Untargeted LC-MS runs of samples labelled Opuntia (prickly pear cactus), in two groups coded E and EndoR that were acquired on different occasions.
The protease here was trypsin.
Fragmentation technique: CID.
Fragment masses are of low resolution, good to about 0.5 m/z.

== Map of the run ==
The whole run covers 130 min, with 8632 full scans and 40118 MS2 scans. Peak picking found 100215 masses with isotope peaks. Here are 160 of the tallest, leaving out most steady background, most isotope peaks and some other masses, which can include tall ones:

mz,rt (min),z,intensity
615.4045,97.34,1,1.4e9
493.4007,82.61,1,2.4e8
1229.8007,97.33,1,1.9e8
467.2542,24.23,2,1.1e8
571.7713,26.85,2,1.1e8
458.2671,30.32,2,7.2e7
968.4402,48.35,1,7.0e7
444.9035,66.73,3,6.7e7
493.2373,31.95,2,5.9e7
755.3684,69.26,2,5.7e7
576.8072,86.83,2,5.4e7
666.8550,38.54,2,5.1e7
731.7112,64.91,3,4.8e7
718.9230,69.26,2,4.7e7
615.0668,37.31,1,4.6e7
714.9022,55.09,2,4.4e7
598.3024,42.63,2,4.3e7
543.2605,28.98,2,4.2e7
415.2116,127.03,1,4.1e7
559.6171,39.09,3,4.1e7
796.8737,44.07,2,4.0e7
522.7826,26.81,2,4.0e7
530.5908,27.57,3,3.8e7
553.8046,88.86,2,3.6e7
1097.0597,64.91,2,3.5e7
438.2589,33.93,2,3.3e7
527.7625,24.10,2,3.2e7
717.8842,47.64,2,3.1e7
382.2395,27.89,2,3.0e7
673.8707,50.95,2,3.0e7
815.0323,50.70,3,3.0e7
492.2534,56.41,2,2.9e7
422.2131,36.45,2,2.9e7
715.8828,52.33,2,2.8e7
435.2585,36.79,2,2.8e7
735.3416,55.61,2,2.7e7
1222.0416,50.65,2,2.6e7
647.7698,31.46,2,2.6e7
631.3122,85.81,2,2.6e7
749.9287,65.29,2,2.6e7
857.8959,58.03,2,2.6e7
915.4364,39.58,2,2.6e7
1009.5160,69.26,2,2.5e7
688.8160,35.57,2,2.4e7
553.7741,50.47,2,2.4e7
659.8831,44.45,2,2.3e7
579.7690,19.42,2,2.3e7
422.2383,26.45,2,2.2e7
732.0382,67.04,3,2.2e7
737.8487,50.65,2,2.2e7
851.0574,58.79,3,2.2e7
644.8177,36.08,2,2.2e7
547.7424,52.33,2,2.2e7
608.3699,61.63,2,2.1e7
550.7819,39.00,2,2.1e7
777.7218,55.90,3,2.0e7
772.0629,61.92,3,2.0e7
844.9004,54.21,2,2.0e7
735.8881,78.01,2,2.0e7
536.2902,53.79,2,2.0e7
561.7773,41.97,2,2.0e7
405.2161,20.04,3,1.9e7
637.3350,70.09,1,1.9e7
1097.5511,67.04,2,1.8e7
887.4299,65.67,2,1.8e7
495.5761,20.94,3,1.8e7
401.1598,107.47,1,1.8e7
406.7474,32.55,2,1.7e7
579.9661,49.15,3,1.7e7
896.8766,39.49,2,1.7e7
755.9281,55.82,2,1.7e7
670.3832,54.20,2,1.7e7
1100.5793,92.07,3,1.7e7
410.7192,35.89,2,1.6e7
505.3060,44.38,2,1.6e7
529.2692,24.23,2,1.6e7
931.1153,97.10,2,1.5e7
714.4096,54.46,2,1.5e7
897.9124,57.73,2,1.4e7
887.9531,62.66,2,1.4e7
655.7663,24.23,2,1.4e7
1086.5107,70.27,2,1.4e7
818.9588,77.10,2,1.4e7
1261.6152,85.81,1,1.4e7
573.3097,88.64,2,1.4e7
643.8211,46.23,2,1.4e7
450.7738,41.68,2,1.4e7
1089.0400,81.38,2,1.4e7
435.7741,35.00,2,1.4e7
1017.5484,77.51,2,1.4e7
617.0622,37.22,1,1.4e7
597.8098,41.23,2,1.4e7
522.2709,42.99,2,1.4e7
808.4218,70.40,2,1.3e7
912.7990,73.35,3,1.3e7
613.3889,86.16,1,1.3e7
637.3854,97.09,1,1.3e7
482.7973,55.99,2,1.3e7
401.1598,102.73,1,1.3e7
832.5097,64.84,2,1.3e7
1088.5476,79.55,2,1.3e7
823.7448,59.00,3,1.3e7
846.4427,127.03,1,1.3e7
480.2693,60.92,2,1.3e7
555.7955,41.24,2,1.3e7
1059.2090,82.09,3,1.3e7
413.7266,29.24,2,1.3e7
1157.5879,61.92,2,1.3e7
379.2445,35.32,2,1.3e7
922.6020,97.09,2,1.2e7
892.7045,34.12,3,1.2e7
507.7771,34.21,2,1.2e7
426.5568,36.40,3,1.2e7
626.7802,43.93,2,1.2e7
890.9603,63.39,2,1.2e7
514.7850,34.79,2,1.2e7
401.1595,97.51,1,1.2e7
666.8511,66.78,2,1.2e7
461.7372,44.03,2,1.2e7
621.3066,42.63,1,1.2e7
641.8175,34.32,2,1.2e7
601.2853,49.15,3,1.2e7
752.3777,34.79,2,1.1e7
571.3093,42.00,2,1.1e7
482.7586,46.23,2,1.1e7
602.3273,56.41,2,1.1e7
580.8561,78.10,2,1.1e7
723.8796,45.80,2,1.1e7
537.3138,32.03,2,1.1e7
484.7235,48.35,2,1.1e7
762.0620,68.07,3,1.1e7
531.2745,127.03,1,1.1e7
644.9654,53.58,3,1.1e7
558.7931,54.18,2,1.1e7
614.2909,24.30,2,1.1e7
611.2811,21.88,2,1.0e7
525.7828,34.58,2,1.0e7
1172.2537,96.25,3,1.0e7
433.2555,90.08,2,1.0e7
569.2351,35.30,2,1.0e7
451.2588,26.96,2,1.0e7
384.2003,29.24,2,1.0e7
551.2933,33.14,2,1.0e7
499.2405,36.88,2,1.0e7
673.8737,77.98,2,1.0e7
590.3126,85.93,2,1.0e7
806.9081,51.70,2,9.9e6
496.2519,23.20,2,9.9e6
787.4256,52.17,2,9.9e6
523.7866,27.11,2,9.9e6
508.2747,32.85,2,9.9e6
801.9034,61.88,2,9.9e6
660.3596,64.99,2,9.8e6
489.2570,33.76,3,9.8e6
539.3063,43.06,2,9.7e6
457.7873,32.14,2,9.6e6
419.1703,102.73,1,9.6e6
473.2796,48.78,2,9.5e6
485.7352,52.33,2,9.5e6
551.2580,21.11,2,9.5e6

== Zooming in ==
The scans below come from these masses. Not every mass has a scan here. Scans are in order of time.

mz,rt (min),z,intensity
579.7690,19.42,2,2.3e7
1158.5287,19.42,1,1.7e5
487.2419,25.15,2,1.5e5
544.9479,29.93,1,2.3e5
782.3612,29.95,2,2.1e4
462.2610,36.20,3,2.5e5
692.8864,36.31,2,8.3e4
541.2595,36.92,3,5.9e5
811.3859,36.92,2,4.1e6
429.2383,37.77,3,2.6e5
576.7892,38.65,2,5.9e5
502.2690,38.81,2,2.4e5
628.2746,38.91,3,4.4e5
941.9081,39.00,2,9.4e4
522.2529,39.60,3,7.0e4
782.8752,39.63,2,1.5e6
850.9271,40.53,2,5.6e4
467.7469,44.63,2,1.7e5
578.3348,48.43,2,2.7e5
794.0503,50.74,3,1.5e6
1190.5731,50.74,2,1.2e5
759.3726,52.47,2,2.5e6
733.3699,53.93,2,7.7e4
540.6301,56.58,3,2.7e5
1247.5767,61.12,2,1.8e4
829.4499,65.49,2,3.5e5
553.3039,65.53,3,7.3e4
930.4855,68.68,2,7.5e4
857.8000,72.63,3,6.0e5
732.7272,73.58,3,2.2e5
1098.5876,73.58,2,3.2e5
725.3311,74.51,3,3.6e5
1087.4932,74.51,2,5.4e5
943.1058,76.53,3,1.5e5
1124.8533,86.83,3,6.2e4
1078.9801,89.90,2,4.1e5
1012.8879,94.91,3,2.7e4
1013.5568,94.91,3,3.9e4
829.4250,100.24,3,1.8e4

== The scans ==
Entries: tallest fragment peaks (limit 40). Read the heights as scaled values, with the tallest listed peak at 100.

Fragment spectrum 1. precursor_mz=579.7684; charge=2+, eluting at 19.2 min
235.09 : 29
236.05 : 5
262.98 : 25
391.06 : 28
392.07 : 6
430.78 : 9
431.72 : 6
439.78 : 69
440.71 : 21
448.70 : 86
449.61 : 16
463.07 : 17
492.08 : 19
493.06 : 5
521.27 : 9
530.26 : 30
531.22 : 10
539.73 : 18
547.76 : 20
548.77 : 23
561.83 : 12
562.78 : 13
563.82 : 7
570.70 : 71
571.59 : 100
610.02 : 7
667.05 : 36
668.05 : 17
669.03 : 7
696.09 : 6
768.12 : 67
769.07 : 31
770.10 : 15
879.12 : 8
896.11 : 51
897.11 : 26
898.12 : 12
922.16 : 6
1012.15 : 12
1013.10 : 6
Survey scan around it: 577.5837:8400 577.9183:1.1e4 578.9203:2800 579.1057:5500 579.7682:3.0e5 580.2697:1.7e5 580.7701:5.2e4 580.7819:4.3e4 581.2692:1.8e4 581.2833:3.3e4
Peptide matches:
#1 VYQTGM(ox)GC(cam)VK [99%]
Explained peaks:
* 235.09 = a2
* 262.98 = b2
* 391.06 = b3
* 392.07 = b3 13C
* 448.70 = y8^2+
* 463.07 = y4
* 492.08 = b4
* 493.06 = b4 13C
* 521.27 = y9-H2O^2+
* 530.26 = y9^2+
* 570.70 = precursor-H2O^2+
* 571.59 = precursor-NH3^2+
* 610.02 = y5
* 667.05 = y6
* 668.05 = y6 13C
* 696.09 = b6
* 768.12 = y7
* 769.07 = y7 13C
* 879.12 = y8-NH3
* 896.11 = y8
* 897.11 = y8 13C
* 1012.15 = b9
* 1013.10 = b9 13C

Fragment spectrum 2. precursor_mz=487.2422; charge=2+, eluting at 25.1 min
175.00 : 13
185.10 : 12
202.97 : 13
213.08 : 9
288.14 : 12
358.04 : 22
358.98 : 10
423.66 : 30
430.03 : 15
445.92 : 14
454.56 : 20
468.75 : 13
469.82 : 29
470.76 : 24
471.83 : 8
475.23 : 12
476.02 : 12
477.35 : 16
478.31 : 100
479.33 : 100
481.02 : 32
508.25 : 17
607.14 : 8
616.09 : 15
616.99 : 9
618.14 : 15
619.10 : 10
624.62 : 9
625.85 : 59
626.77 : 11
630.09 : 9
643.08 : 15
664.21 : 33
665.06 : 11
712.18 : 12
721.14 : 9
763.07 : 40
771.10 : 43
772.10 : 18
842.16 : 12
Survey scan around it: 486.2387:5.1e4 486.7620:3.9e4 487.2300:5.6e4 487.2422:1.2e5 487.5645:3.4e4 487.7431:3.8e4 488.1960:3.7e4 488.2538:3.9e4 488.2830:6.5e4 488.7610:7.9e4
Peptide matches:
#1 MAGAN(deam)GLPNK [90%]
Explained peaks:
* 175.00 = a2
* 202.97 = b2
* 358.04 = y3
* 445.92 = b5
* 478.31 = precursor-H2O^2+
* 616.09 = b7
* 643.08 = y6
* 771.10 = y8
* 772.10 = y8 13C
* 842.16 = y9

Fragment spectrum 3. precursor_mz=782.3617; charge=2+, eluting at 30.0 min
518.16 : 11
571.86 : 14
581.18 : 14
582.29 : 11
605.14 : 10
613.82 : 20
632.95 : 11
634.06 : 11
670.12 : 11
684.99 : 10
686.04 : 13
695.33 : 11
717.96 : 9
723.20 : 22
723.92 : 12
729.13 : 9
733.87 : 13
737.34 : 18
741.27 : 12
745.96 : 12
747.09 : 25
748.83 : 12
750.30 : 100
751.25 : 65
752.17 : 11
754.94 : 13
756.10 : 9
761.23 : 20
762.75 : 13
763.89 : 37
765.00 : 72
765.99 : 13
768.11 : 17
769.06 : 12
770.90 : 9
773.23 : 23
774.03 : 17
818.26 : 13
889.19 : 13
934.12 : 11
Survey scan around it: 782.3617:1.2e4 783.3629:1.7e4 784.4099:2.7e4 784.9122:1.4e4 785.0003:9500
Peptide matches:
#1 (pyro)-QIIATC(cam)M(ox)NDQKDK [90%]
Explained peaks:
* 518.16 = y4

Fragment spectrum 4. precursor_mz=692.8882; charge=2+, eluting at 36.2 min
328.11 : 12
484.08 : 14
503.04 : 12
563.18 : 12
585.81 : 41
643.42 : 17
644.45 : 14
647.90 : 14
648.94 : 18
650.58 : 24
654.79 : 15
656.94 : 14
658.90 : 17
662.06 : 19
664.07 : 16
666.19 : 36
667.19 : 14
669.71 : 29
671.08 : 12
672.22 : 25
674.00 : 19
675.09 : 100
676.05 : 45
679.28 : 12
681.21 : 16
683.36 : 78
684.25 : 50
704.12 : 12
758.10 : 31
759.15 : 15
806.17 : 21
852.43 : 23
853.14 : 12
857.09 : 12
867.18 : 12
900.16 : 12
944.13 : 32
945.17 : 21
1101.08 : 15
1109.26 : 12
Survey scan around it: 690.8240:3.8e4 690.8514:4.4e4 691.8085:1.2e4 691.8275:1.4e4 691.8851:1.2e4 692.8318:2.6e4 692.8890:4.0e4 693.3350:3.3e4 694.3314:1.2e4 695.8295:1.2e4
Peptide matches:
#1 VDLISVGPAKEEK [30%]
#2 VDIISVGPAKEEK [30%]
#3 VDILSVGPAKEEK [30%]
The I/L forms fit the peaks equally well.
Explained peaks for the first candidate:
* 328.11 = b3
* 585.81 = y11^2+
* 643.42 = y12^2+
* 666.19 = b7-H2O
* 667.19 = b7-H2O 13C
* 758.10 = y7
* 759.15 = y7 13C
* 852.43 = b9
* 857.09 = y8
* 944.13 = y9
* 945.17 = y9 13C
* 1109.26 = b11

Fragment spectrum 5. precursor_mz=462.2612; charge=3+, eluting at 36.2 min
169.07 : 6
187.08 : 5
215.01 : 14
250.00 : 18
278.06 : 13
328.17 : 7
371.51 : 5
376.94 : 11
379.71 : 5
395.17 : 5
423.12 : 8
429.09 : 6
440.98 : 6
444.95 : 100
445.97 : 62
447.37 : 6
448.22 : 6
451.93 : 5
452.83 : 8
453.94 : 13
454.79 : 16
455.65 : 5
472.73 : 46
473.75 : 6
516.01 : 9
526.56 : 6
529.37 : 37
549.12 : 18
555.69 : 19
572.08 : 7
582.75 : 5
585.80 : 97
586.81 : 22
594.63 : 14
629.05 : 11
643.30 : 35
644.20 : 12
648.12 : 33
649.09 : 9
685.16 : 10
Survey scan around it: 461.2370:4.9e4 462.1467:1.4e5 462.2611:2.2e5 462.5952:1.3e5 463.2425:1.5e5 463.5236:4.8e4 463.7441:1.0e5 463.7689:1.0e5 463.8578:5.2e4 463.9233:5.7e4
Peptide matches:
#1 VDLISVGPAKEEK [30%]
#2 VDIISVGPAKEEK [30%]
#3 VDILSVGPAKEEK [30%]
The I/L forms fit the peaks equally well.
Explained peaks for the first candidate:
* 187.08 = a2
* 215.01 = b2
* 328.17 = b3
* 379.71 = y7^2+
* 472.73 = y9^2+
* 529.37 = y10^2+
* 555.69 = b11^2+
* 585.80 = y11^2+
* 643.30 = y12^2+

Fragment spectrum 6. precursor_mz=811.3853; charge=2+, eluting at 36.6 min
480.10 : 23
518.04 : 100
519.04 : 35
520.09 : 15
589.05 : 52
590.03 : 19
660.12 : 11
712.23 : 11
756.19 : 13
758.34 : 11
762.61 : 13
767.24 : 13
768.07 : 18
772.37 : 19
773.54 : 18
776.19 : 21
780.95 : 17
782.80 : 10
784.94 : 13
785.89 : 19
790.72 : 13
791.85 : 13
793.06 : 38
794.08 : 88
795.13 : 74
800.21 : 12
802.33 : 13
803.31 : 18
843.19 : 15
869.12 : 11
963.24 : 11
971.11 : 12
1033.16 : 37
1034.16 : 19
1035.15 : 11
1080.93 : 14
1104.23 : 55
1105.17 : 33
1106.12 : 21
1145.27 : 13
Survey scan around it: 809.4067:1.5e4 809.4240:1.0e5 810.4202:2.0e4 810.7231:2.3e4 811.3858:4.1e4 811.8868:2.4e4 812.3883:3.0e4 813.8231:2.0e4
Peptide matches:
#1 AQASALEQYAAPNC(cam)K [90%]
Explained peaks:
* 518.04 = y4
* 519.04 = y4 13C
* 589.05 = y5
* 590.03 = y5 13C
* 660.12 = y6
* 802.33 = precursor-H2O^2+
* 1033.16 = b10
* 1034.16 = b10 13C
* 1104.23 = b11
* 1105.17 = b11 13C

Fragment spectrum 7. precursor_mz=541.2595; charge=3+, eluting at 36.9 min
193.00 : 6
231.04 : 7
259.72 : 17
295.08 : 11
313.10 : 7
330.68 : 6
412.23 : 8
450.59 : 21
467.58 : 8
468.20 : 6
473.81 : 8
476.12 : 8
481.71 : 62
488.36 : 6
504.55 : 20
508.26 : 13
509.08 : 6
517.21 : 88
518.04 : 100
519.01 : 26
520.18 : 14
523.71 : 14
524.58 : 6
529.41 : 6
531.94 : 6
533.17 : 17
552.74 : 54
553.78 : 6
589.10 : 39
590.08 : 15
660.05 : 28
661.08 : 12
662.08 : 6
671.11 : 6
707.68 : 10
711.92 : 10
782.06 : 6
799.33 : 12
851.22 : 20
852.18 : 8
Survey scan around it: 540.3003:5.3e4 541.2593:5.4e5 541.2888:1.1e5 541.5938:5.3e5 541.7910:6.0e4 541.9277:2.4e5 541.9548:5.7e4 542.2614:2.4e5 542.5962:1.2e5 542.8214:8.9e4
The same neutral mass as scan 6, in a different charge state and at about the same time. Shared peaks include scan 6's y4, y5 and y6.
Peptide matches:
#1 AQASALEQYAAPNC(cam)K [90%]
Explained peaks:
* 259.72 = y4^2+
* 295.08 = y5^2+
* 330.68 = y6^2+
* 412.23 = y7^2+
* 476.12 = y8^2+
* 481.71 = b9^2+
* 508.26 = b10-H2O^2+
* 517.21 = b10^2+
* 518.04 = y4
* 519.01 = y4 13C
* 552.74 = b11^2+
* 589.10 = y5
* 590.08 = y5 13C
* 660.05 = y6
* 661.08 = y6 13C
* 671.11 = b7
* 711.92 = y13^2+
* 799.33 = b8

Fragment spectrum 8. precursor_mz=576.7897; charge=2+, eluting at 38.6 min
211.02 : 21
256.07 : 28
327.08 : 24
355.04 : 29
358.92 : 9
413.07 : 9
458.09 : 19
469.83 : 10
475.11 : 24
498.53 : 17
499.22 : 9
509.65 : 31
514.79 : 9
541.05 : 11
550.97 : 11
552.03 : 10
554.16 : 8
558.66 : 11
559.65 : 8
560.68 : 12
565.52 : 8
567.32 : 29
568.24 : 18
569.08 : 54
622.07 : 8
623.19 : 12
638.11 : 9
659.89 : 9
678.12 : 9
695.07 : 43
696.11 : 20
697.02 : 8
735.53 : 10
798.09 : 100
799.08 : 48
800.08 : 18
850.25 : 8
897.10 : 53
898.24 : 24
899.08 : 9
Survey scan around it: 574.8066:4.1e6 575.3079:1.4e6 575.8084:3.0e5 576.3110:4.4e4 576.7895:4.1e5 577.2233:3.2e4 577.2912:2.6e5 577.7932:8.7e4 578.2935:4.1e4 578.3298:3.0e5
Peptide matches:
#1 VGVVCGYGDVGK [99%]
Explained peaks:
* 256.07 = b3
* 327.08 = a4
* 355.04 = b4
* 458.09 = b5
* 475.11 = y5
* 498.53 = y10^2+
* 638.11 = y6
* 678.12 = b7
* 695.07 = y7
* 696.11 = y7 13C
* 798.09 = y8
* 799.08 = y8 13C
* 850.25 = b9
* 897.10 = y9
* 898.24 = y9 13C

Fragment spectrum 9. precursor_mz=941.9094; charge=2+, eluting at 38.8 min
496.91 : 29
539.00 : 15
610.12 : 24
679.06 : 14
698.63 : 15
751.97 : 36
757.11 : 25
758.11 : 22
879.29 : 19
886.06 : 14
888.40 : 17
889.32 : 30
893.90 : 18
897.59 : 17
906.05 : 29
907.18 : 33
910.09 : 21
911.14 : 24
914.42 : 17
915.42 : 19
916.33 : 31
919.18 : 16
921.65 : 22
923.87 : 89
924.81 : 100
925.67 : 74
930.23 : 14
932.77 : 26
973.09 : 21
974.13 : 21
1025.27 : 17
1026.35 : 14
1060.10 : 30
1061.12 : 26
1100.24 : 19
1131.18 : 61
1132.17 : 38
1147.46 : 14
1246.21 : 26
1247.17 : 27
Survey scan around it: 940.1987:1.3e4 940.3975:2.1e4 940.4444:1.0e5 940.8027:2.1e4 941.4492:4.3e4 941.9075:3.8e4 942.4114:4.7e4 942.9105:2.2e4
Peptide matches:
#1 KSEYEDASSEFASGYGR [99%]
Explained peaks:
* 539.00 = y5
* 610.12 = y6
* 751.97 = b6
* 757.11 = y7
* 886.06 = y8
* 910.09 = b8
* 932.77 = precursor-H2O^2+
* 973.09 = y9
* 1060.10 = y10
* 1131.18 = y11
* 1132.17 = y11 13C
* 1246.21 = y12

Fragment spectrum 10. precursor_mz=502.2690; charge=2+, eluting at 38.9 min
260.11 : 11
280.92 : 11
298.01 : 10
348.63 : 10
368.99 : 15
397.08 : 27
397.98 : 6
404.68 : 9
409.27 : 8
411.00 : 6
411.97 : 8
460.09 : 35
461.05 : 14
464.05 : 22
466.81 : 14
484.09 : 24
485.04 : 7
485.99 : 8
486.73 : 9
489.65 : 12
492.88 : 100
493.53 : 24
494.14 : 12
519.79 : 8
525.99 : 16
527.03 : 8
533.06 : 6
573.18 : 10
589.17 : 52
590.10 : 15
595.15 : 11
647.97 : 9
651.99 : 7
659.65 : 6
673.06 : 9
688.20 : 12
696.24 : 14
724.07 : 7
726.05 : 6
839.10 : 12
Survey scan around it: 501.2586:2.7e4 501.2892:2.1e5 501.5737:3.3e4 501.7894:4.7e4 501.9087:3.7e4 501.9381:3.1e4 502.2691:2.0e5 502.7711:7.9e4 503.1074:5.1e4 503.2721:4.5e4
Peptide matches:
#1 EGEVESILK [95%]
Explained peaks:
* 260.11 = y2
* 298.01 = b3-H2O
* 397.08 = b4-H2O
* 397.98 = b4-H2O 13C
* 409.27 = y7^2+
* 460.09 = y4
* 461.05 = y4 13C
* 492.88 = precursor-H2O^2+
* 525.99 = b5-H2O
* 589.17 = y5
* 590.10 = y5 13C
* 688.20 = y6
* 726.05 = b7-H2O

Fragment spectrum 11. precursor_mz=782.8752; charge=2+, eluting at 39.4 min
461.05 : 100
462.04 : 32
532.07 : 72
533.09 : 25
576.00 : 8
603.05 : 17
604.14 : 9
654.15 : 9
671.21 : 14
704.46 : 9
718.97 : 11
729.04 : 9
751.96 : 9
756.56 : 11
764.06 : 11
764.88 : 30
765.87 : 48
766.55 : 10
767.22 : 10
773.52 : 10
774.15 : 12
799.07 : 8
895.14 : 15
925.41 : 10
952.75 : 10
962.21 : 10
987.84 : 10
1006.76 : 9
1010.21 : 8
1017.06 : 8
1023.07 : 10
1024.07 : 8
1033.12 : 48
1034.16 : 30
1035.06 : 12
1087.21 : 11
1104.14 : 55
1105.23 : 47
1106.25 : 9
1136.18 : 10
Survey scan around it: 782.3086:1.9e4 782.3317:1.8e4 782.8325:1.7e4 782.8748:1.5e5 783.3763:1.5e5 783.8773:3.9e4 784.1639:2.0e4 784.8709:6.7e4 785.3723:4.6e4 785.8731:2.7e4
Compared with scan 6, this peptide measures about 57.02 Da lighter. The peaks in common include that scan's b10 and b11. Moved by the same mass: scan 6's y4 to 461.05, y5 to 532.07, y6 to 603.05.
Peptide matches:
#1 AQASALEQYAAPNCK [99%]
Explained peaks:
* 461.05 = y4
* 462.04 = y4 13C
* 532.07 = y5
* 533.09 = y5 13C
* 603.05 = y6
* 654.15 = b7-NH3
* 671.21 = b7
* 765.87 = y7
* 773.52 = precursor-H2O^2+
* 799.07 = b8
* 962.21 = b9
* 1023.07 = y9
* 1024.07 = y9 13C
* 1033.12 = b10
* 1034.16 = b10 13C
* 1087.21 = b11-NH3
* 1104.14 = b11
* 1105.23 = b11 13C
* 1136.18 = y10

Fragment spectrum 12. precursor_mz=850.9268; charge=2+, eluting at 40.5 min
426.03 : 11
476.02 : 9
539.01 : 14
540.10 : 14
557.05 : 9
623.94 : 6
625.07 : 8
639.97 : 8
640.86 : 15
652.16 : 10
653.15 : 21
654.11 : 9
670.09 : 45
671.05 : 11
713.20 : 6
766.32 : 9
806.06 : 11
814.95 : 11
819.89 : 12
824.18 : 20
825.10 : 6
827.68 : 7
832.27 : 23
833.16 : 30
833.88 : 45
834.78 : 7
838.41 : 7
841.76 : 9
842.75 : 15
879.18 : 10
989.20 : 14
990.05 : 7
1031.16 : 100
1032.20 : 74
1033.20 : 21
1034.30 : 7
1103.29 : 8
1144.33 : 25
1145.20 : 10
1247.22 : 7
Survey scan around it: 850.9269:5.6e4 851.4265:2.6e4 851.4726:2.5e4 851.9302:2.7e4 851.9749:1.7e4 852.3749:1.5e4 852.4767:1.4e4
Peptide matches:
#1 ENEALLPQSSGVTAER [90%]
Explained peaks:
* 426.03 = b4-H2O
* 476.02 = y4
* 539.01 = b5-H2O
* 557.05 = b5
* 652.16 = b6-H2O
* 653.15 = b6-NH3
* 654.11 = b6-NH3 13C
* 670.09 = b6
* 671.05 = b6 13C
* 806.06 = y8
* 841.76 = precursor-H2O^2+
* 1031.16 = y10
* 1032.20 = y10 13C
* 1144.33 = y11
* 1145.20 = y11 13C

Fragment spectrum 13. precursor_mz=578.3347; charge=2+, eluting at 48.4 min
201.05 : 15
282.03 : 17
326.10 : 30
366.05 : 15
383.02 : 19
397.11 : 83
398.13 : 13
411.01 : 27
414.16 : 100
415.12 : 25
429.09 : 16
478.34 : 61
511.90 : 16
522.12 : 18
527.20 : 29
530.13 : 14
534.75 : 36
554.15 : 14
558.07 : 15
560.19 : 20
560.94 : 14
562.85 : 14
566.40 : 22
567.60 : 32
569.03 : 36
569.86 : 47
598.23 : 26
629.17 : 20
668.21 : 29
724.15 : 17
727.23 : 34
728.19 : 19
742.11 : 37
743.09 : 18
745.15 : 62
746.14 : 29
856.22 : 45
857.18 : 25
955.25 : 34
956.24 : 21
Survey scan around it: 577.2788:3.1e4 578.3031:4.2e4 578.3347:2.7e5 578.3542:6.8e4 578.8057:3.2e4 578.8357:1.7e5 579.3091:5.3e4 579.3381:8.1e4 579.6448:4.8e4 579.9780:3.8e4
Peptide matches:
#1 VTVEEALPGIK [99%]
Explained peaks:
* 201.05 = b2
* 282.03 = b3-H2O
* 397.11 = y4-NH3
* 398.13 = y4-NH3 13C
* 411.01 = b4-H2O
* 414.16 = y4
* 415.12 = y4 13C
* 429.09 = b4
* 478.34 = y9^2+
* 527.20 = y5
* 530.13 = a5
* 558.07 = b5
* 569.03 = precursor-H2O^2+
* 598.23 = y6
* 629.17 = b6
* 724.15 = b7-H2O
* 727.23 = y7
* 728.19 = y7 13C
* 742.11 = b7
* 743.09 = b7 13C
* 856.22 = y8
* 857.18 = y8 13C
* 955.25 = y9
* 956.24 = y9 13C

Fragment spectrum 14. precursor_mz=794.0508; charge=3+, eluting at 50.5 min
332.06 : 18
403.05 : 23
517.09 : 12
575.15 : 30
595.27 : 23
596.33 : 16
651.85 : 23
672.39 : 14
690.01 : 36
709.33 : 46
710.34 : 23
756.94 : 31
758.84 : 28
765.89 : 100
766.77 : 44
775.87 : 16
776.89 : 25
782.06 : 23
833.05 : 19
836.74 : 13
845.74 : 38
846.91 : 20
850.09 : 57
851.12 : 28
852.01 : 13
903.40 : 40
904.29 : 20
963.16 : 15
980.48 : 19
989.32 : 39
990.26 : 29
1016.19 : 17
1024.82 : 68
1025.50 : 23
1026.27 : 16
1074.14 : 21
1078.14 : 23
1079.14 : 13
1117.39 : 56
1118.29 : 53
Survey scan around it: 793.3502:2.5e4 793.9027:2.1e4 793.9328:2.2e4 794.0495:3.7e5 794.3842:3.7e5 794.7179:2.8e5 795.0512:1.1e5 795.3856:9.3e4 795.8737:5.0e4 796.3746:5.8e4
Peptide matches:
#1 KYEVQTDPEVLDLC(cam)DTAAGQK [99%]
Explained peaks:
* 332.06 = y3
* 403.05 = y4
* 575.15 = y6
* 595.27 = b10^2+
* 651.85 = b11^2+
* 690.01 = y7
* 709.33 = b12^2+
* 758.84 = y14^2+
* 765.89 = b13^2+
* 833.05 = y8-NH3
* 836.74 = b14-H2O^2+
* 845.74 = b14^2+
* 850.09 = y8
* 851.12 = y8 13C
* 903.40 = b15^2+
* 963.16 = y9
* 980.48 = y18^2+ or b17-H2O^2+
* 989.32 = b17^2+
* 1024.82 = b18^2+
* 1078.14 = y10
* 1079.14 = y10 13C
* 1117.39 = b20^2+

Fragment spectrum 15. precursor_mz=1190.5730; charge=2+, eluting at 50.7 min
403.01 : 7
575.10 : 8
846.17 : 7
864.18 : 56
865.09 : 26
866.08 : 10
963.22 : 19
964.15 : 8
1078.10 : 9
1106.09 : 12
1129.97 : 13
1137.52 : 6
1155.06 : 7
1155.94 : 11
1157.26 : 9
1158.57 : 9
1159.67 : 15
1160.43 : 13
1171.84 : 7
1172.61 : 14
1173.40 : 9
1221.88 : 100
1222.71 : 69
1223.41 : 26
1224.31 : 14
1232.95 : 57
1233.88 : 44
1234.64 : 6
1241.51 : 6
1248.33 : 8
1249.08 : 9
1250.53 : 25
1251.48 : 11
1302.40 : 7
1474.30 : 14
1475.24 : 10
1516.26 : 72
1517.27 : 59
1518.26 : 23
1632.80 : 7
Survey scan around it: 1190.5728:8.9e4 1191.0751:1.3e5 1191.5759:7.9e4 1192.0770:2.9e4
The same neutral mass as scan 14, in a different charge state and at about the same time. Recurring here: scan 14's y6, y9 and y10.
Peptide matches:
#1 KYEVQTDPEVLDLC(cam)DTAAGQK [90%]
Explained peaks:
* 575.10 = y6
* 846.17 = b7-H2O
* 864.18 = b7
* 865.09 = b7 13C
* 963.22 = y9
* 964.15 = y9 13C
* 1078.10 = y10
* 1302.40 = b11
* 1516.26 = y14
* 1517.27 = y14 13C

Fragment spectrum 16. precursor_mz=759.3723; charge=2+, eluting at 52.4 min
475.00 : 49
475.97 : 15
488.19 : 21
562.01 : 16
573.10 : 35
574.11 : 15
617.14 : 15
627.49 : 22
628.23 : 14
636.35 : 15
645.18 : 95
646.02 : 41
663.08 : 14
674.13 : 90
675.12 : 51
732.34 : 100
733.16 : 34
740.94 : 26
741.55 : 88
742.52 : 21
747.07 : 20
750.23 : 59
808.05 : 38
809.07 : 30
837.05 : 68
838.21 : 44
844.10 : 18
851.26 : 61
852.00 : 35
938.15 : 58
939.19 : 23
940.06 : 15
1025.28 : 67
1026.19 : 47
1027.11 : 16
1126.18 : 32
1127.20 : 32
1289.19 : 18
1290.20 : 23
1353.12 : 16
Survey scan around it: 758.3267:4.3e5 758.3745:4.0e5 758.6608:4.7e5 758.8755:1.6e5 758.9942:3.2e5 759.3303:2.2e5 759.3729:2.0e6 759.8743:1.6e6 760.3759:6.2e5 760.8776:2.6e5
Peptide matches:
#1 EVYTSTYGEDLLK [99%]
Explained peaks:
* 475.00 = b4-H2O
* 475.97 = b4-H2O 13C
* 488.19 = y4
* 562.01 = b5-H2O
* 617.14 = y5
* 645.18 = y11^2+
* 663.08 = b6-H2O
* 674.13 = y6
* 675.12 = y6 13C
* 750.23 = precursor-H2O^2+
* 837.05 = y7
* 838.21 = y7 13C
* 844.10 = b7
* 938.15 = y8
* 939.19 = y8 13C
* 1025.28 = y9
* 1026.19 = y9 13C
* 1126.18 = y10
* 1127.20 = b10-H2O
* 1289.19 = y11

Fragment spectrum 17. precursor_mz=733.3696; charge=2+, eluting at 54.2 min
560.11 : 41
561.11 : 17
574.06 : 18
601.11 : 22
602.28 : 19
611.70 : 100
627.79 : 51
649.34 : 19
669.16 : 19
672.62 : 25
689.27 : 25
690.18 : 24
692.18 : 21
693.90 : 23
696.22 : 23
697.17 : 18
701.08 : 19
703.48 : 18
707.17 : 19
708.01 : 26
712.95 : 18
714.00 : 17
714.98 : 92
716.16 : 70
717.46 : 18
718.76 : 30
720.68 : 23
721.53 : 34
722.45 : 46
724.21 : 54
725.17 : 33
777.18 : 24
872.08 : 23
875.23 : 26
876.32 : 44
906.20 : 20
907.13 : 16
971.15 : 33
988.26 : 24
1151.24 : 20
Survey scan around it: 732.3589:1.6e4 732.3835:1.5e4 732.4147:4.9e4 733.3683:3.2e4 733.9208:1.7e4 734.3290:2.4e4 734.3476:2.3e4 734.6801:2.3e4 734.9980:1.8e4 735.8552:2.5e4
Peptide matches:
#1 NSIYLWEPASGTK [90%]
Explained peaks:
* 560.11 = y6
* 561.11 = y6 13C
* 574.06 = b5-NH3
* 689.27 = y7
* 724.21 = precursor-H2O^2+
* 777.18 = b6
* 875.23 = y8
* 906.20 = b7
* 988.26 = y9

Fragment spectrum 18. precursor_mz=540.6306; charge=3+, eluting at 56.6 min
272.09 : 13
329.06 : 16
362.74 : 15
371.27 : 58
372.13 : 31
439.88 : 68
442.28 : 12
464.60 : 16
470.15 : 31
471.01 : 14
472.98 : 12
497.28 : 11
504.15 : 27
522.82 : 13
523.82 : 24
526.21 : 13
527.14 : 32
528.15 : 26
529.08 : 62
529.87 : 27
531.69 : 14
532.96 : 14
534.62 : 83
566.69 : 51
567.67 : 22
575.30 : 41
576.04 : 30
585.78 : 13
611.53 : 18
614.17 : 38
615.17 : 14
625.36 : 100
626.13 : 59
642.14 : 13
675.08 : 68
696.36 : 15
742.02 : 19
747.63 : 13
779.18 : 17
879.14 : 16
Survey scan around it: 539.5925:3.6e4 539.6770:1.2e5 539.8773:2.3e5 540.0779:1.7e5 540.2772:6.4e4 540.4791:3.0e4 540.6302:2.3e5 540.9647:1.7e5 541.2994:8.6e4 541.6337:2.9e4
Peptide matches:
#1 NPPIEEVVQSGVVPR [99%]
Explained peaks:
* 272.09 = y2
* 362.74 = y7-H2O^2+
* 371.27 = y3 or y7^2+
* 439.88 = b8^2+
* 470.15 = y4
* 471.01 = y4 13C
* 526.21 = y10-H2O^2+
* 527.14 = y5
* 534.62 = precursor-H2O^3+
* 566.69 = b11-H2O^2+
* 614.17 = y6
* 615.17 = y6 13C
* 625.36 = b12^2+
* 675.08 = b13^2+
* 779.18 = b7

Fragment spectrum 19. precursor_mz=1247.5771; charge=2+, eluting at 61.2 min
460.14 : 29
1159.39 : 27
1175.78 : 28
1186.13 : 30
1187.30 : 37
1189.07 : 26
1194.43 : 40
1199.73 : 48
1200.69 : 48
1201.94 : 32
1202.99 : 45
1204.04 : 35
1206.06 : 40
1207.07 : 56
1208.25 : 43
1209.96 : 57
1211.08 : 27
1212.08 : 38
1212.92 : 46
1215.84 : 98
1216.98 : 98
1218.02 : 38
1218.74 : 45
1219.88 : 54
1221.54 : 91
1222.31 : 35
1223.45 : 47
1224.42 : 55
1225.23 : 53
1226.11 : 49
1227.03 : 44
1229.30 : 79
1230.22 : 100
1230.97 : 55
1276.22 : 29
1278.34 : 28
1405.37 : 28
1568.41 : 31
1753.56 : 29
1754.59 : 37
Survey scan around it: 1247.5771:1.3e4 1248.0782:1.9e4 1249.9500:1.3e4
Peptide matches:
#1 YGYNAATGQYEDLM(ox)SAGIIDPTK [60%]
Explained peaks:
* 460.14 = y4
* 1218.74 = b11
* 1405.37 = y13
* 1753.56 = y16

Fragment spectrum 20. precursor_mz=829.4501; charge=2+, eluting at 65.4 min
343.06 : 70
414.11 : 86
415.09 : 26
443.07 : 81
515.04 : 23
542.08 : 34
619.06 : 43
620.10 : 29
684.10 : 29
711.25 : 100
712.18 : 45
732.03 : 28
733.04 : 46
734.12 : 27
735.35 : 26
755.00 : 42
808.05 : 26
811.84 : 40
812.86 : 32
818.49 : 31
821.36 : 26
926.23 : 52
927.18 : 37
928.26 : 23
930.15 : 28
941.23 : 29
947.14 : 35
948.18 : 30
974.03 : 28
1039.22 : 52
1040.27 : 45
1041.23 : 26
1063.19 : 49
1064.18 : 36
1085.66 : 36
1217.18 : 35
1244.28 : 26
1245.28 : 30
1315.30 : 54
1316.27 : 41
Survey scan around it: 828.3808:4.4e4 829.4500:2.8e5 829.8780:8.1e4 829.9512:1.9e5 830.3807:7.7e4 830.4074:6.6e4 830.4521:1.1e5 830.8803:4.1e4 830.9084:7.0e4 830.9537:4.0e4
Peptide matches:
#1 DYINIITNPSLAPAR [90%]
Explained peaks:
* 343.06 = y3
* 414.11 = y4
* 415.09 = y4 13C
* 619.06 = b5
* 711.25 = y7
* 712.18 = y7 13C
* 732.03 = b6
* 808.05 = y8-NH3
* 926.23 = y9
* 927.18 = y9 13C
* 930.15 = b8-NH3
* 947.14 = b8
* 1039.22 = y10
* 1244.28 = b11
* 1315.30 = b12
* 1316.27 = b12 13C

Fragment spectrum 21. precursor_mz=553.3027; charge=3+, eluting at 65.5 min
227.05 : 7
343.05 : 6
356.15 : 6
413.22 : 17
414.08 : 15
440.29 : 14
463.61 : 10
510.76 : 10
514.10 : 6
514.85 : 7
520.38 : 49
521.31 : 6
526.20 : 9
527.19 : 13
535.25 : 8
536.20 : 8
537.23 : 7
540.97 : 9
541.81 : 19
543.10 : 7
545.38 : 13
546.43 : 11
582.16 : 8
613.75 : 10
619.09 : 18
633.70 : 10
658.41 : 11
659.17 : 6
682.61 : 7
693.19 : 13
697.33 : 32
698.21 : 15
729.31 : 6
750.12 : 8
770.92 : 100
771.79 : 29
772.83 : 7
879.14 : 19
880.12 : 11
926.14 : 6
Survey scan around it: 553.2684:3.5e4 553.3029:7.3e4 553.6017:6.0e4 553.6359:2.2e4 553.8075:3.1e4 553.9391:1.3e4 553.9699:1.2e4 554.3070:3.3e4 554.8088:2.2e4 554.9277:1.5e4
Peptide matches:
#1 DYINIITNPSLAPAR [99%]
Explained peaks:
* 343.05 = y3
* 356.15 = y7^2+
* 413.22 = y8^2+
* 463.61 = y9^2+
* 520.38 = y10^2+
* 527.19 = y5
* 613.75 = b11-H2O^2+
* 619.09 = b5
* 633.70 = y12^2+
* 658.41 = b12^2+

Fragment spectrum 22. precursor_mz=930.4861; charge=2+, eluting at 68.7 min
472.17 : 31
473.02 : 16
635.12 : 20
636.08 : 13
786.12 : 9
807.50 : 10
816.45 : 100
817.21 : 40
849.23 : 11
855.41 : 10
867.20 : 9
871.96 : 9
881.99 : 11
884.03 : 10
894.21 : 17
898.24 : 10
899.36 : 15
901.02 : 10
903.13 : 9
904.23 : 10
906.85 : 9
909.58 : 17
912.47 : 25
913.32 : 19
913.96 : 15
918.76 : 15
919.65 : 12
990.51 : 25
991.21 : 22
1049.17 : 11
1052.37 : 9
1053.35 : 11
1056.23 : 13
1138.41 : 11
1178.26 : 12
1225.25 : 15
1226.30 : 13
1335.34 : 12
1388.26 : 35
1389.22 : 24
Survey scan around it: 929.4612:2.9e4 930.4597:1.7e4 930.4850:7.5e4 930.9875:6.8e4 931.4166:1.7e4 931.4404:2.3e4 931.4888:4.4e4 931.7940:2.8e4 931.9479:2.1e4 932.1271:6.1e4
Peptide matches:
#1 IDPSLGVEATELYPDIK [90%]
Explained peaks:
* 472.17 = y4
* 635.12 = y5
* 816.45 = y15^2+
* 881.99 = b9
* 1049.17 = y9
* 1178.26 = y10
* 1225.25 = b12
* 1226.30 = b12 13C
* 1388.26 = b13
* 1389.22 = b13 13C

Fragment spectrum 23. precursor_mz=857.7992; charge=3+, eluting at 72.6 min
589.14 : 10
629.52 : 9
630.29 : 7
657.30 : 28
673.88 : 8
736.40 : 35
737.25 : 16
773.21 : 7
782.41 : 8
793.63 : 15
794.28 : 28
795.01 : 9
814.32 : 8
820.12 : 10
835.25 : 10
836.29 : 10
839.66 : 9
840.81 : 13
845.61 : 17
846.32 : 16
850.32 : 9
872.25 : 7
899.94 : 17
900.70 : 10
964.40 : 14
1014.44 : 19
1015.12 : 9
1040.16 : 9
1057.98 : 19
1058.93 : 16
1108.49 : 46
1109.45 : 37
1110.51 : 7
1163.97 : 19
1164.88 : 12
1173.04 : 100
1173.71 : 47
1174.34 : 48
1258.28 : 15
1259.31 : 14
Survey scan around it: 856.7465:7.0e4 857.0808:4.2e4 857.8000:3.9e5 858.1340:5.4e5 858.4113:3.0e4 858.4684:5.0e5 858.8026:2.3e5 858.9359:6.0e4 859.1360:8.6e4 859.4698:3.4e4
Peptide matches:
#1 ILETSTQVIDGRPYYFVTVLTR [99%]
Explained peaks:
* 589.14 = y5
* 657.30 = b12^2+
* 736.40 = y12^2+
* 773.21 = b7
* 782.41 = y20^3+
* 794.28 = y13^2+
* 820.12 = y21^3+
* 835.25 = y7
* 850.32 = y14^2+
* 872.25 = b8
* 899.94 = y15^2+
* 964.40 = y16^2+
* 1014.44 = y17^2+
* 1057.98 = y18^2+
* 1108.49 = y19^2+
* 1173.04 = y20^2+
* 1258.28 = y10
* 1259.31 = y10 13C

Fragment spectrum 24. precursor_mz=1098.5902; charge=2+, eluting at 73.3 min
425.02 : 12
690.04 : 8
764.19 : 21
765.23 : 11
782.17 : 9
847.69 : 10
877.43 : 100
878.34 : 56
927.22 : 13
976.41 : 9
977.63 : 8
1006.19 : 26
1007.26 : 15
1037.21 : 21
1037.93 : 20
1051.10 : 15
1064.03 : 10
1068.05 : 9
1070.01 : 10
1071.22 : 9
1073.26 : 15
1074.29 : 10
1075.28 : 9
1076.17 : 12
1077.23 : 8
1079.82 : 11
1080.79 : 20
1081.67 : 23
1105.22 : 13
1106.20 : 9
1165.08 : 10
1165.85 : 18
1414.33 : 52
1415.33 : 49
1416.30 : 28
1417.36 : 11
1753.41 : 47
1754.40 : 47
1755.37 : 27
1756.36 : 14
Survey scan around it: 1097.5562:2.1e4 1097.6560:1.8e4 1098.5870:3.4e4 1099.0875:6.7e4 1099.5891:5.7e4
Peptide matches:
#1 IETVPELPLVVSDNVESVEK [90%]
Explained peaks:
* 425.02 = b4-H2O
* 690.04 = y6
* 764.19 = b7-H2O or y14^2+
* 782.17 = b7
* 877.43 = y16^2+
* 927.22 = y17^2+
* 1006.19 = y9
* 1007.26 = y9 13C
* 1073.26 = b10-H2O
* 1074.29 = b10-H2O 13C
* 1105.22 = y10
* 1106.20 = y10 13C
* 1414.33 = y13
* 1415.33 = y13 13C

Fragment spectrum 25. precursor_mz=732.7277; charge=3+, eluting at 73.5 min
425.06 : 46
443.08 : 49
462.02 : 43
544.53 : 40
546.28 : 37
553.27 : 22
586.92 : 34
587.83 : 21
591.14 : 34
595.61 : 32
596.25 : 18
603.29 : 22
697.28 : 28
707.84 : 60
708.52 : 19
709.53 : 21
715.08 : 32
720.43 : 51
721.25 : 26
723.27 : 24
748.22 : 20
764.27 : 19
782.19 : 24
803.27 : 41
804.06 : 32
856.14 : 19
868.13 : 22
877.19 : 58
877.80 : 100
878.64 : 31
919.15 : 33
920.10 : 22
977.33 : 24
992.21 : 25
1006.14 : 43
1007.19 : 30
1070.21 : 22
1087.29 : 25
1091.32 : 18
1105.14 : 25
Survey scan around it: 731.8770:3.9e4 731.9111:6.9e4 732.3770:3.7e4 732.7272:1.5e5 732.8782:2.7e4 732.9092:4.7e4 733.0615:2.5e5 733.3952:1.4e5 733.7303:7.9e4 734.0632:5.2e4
The same neutral mass as scan 24, at another charge and at about the same time. Recurring here: scan 24's b7, y9, y10 and y16^2+.
Peptide matches:
#1 IETVPELPLVVSDNVESVEK [99%]
Explained peaks:
* 443.08 = b4
* 462.02 = y4
* 546.28 = b10^2+
* 553.27 = y10^2+
* 591.14 = y5
* 595.61 = b11^2+
* 707.84 = y13^2+
* 764.27 = y14^2+ or b7-H2O
* 782.19 = b7
* 803.27 = b15^2+
* 868.13 = b16^2+ or y16-H2O^2+
* 877.80 = y16^2+
* 919.15 = y8
* 920.10 = y8 13C
* 977.33 = y18^2+
* 992.21 = b9
* 1006.14 = y9
* 1007.19 = y9 13C
* 1087.29 = y10-H2O
* 1091.32 = b10
* 1105.14 = y10

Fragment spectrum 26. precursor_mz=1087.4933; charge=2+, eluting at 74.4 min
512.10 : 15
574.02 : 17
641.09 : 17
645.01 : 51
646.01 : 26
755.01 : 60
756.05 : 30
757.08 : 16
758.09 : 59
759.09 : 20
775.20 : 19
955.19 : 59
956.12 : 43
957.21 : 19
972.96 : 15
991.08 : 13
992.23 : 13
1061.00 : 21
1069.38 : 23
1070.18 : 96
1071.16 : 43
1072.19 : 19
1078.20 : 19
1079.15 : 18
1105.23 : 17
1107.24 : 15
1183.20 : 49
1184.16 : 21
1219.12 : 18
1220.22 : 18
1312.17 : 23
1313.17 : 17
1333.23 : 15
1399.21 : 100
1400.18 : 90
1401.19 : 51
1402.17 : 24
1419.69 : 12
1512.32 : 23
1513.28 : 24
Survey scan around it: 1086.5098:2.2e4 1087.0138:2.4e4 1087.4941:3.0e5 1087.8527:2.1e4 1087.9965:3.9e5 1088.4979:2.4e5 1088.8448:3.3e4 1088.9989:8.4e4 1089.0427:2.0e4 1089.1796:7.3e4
Peptide matches:
#1 QAFDEAISELDSLNEDSYK [99%]
Explained peaks:
* 512.10 = y4
* 574.02 = b5-NH3
* 641.09 = y5
* 645.01 = b6-NH3
* 646.01 = b6-NH3 13C
* 755.01 = y6
* 756.05 = y6 13C
* 758.09 = b7-NH3
* 759.09 = b7-NH3 13C
* 775.20 = b7
* 955.19 = y8
* 956.12 = y8 13C
* 991.08 = b9
* 1070.18 = y9
* 1071.16 = y9 13C
* 1078.20 = precursor-H2O^2+
* 1183.20 = y10
* 1184.16 = y10 13C
* 1219.12 = b11
* 1220.22 = b11 13C
* 1312.17 = y11
* 1313.17 = y11 13C
* 1399.21 = y12
* 1400.18 = y12 13C
* 1512.32 = y13
* 1513.28 = y13 13C

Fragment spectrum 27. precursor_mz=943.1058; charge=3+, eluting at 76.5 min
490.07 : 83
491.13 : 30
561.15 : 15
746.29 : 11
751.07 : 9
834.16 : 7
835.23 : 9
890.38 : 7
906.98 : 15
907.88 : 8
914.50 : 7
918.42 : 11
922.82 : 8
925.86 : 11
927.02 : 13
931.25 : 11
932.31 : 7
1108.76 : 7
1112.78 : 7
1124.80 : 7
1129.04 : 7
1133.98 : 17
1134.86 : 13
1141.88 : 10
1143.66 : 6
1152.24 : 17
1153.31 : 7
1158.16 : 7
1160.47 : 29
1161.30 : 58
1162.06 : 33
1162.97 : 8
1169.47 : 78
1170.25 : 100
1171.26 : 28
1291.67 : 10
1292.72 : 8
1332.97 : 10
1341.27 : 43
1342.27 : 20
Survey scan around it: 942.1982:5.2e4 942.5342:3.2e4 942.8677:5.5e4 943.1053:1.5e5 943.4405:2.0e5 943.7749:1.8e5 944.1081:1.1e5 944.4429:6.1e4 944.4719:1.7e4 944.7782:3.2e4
Peptide matches:
#1 DQYSPDEPIISNASC(cam)TTNC(cam)LAPFVK [90%]
Explained peaks:
* 490.07 = y4
* 491.13 = y4 13C
* 561.15 = y5
* 834.16 = y7
* 835.23 = b7 or y15^2+
* 931.25 = y8-NH3 or b17-H2O^2+
* 1124.80 = b20-H2O^2+
* 1133.98 = b20^2+
* 1160.47 = b21-H2O^2+
* 1169.47 = b21^2+
* 1291.67 = b23^2+
* 1341.27 = b24^2+

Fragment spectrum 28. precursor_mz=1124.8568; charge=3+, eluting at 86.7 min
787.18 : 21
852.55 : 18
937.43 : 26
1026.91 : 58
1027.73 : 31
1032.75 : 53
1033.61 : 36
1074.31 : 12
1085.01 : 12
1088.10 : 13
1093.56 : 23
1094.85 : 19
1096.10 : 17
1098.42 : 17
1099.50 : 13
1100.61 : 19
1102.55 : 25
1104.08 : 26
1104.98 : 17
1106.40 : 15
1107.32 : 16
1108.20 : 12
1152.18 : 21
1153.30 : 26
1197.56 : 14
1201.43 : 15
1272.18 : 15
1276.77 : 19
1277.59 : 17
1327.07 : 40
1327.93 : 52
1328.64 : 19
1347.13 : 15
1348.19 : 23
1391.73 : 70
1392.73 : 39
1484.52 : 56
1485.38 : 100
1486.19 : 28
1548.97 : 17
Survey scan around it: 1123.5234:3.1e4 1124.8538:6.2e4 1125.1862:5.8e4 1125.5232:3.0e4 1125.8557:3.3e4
Peptide matches:
#1 YLQWETC(cam)FEELGLDLKPVTDC(cam)YTSGYGK [90%]
Explained peaks:
* 852.55 = y15^2+
* 937.43 = y17^2+
* 1102.55 = b18-H2O^2+
* 1153.30 = b19-H2O^2+
* 1276.77 = y22^2+
* 1327.07 = y23^2+
* 1391.73 = y24^2+
* 1484.52 = y25^2+
* 1548.97 = y26^2+

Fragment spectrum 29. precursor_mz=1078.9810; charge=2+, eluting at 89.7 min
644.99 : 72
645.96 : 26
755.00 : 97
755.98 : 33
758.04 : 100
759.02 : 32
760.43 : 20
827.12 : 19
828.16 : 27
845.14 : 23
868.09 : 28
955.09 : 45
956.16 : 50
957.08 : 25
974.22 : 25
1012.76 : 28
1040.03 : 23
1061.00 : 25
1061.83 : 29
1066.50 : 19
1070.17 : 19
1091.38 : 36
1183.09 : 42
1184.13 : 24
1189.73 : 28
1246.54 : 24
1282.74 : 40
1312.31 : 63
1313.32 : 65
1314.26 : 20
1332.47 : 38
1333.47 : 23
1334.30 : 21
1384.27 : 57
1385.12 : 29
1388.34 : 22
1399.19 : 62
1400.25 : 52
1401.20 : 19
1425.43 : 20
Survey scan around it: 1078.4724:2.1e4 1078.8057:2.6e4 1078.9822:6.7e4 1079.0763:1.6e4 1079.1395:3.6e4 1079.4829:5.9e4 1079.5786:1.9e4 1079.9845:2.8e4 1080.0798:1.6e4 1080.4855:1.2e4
Compared with scan 26, the neutral mass is about 17.02 Da lighter. Recurring here: that scan's y6, y8, y10, y11 and y12. Moved by the same mass: scan 26's b7 to 758.04, b9 to 974.22.
Peptide matches:
#1 (pyro)-QAFDEAISELDSLNEDSYK [90%]
Explained peaks:
* 644.99 = b6
* 645.96 = b6 13C
* 755.00 = y6
* 755.98 = y6 13C
* 758.04 = b7
* 759.02 = b7 13C
* 827.12 = b8-H2O
* 828.16 = b8-NH3
* 845.14 = b8
* 868.09 = y7
* 955.09 = y8
* 956.16 = b9-H2O
* 974.22 = b9
* 1183.09 = y10
* 1184.13 = y10 13C
* 1312.31 = y11
* 1313.32 = y11 13C
* 1399.19 = y12
* 1400.25 = y12 13C

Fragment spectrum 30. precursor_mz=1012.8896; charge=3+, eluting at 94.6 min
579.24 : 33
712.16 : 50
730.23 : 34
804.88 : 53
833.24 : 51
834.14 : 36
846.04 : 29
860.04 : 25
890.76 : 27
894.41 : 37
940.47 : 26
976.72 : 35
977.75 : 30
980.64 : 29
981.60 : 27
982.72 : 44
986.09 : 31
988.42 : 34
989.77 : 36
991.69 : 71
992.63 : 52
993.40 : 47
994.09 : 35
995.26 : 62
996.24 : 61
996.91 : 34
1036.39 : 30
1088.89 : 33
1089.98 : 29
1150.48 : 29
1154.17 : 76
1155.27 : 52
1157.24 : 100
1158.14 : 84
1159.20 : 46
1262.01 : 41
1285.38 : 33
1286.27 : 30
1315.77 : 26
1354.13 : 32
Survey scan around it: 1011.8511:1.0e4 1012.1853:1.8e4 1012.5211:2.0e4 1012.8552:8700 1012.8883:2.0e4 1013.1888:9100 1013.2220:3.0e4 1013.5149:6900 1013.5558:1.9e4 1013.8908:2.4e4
Peptide matches:
#1 GIDMVTINPAM(ox)VIGPLLQPTLNTSAAAIAK [45%]
#2 GIDM(ox)VTINPAMVIGPLLQPTLNTSAAAIAK [5%]
The fragments leave the site open.
Explained peaks for the first candidate:
* 579.24 = y12^2+
* 730.23 = b7
* 804.88 = y16^2+
* 833.24 = y17^2+
* 846.04 = y9
* 940.47 = b18^2+
* 1154.17 = y23^2+
* 1157.24 = y12
* 1158.14 = y12 13C
* 1285.38 = y13
* 1286.27 = y13 13C

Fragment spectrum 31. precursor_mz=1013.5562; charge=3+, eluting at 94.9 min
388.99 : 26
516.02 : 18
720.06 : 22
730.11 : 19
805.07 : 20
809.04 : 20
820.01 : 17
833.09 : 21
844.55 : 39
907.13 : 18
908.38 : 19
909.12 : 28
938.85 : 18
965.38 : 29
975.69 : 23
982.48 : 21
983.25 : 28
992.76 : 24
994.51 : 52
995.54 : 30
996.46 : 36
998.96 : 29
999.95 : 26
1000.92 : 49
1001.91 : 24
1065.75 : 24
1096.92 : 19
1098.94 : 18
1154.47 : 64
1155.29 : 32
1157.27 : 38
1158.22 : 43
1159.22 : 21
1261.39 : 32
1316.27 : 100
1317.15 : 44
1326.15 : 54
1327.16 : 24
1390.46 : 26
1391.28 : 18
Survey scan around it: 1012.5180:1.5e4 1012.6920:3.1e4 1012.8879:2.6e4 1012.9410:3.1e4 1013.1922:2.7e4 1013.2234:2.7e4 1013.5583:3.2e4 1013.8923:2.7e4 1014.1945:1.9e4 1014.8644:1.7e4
Peptide matches: no confident match

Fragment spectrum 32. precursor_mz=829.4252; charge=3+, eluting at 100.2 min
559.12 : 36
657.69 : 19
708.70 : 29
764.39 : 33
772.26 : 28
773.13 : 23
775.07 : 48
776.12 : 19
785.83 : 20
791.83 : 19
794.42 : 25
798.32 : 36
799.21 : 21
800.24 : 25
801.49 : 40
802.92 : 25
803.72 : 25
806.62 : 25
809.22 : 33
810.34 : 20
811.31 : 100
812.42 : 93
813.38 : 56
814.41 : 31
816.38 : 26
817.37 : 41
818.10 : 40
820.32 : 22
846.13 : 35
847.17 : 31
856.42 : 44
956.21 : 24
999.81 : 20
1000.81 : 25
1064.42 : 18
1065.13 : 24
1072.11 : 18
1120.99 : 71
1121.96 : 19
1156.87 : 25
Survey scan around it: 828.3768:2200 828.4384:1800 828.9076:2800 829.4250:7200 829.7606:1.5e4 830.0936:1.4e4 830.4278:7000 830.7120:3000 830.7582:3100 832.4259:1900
Peptide matches:
#1 ANVAVDEMIQTLNQLASEAEIAR [90%]
Explained peaks:
* 559.12 = y5
* 657.69 = y12^2+
* 708.70 = y13^2+
* 764.39 = b14^2+
* 772.26 = y14^2+
* 775.07 = y7
* 776.12 = y7 13C
* 846.13 = y8
* 856.42 = b16^2+
* 999.81 = b19^2+
* 1064.42 = b20^2+
* 1120.99 = b21^2+
* 1156.87 = b22^2+

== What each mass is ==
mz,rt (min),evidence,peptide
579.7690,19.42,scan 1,VYQTGM(ox)GC(cam)VK
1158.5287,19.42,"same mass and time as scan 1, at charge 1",VYQTGM(ox)GC(cam)VK
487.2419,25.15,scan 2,MAGAN(deam)GLPNK
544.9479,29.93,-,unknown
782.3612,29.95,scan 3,(pyro)-QIIATC(cam)M(ox)NDQKDK
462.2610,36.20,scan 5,VDLISVGPAKEEK (I or L uncertain)
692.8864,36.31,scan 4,VDLISVGPAKEEK (I or L uncertain)
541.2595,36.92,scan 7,AQASALEQYAAPNC(cam)K
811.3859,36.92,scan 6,AQASALEQYAAPNC(cam)K
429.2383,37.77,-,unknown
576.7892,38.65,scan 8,VGVVCGYGDVGK
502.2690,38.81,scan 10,EGEVESILK
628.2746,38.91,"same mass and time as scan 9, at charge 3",KSEYEDASSEFASGYGR
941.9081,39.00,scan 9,KSEYEDASSEFASGYGR
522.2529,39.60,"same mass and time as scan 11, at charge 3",AQASALEQYAAPNCK
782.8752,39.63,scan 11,AQASALEQYAAPNCK
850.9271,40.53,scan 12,ENEALLPQSSGVTAER
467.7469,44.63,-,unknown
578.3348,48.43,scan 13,VTVEEALPGIK
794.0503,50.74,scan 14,KYEVQTDPEVLDLC(cam)DTAAGQK
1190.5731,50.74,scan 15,KYEVQTDPEVLDLC(cam)DTAAGQK
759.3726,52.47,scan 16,EVYTSTYGEDLLK
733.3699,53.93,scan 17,NSIYLWEPASGTK
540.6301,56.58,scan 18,NPPIEEVVQSGVVPR
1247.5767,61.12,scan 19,YGYNAATGQYEDLM(ox)SAGIIDPTK (uncertain)
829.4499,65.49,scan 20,DYINIITNPSLAPAR
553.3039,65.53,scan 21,DYINIITNPSLAPAR
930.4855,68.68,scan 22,IDPSLGVEATELYPDIK
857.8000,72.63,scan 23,ILETSTQVIDGRPYYFVTVLTR
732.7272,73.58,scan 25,IETVPELPLVVSDNVESVEK
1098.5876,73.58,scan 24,IETVPELPLVVSDNVESVEK
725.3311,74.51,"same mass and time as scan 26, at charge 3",QAFDEAISELDSLNEDSYK
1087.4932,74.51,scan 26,QAFDEAISELDSLNEDSYK
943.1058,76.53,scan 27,DQYSPDEPIISNASC(cam)TTNC(cam)LAPFVK
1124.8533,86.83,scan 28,YLQWETC(cam)FEELGLDLKPVTDC(cam)YTSGYGK
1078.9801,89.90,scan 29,(pyro)-QAFDEAISELDSLNEDSYK
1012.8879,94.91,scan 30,GIDMVTINPAM(ox)VIGPLLQPTLNTSAAAIAK (only a guess)
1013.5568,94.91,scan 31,unknown
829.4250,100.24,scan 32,ANVAVDEMIQTLNQLASEAEIAR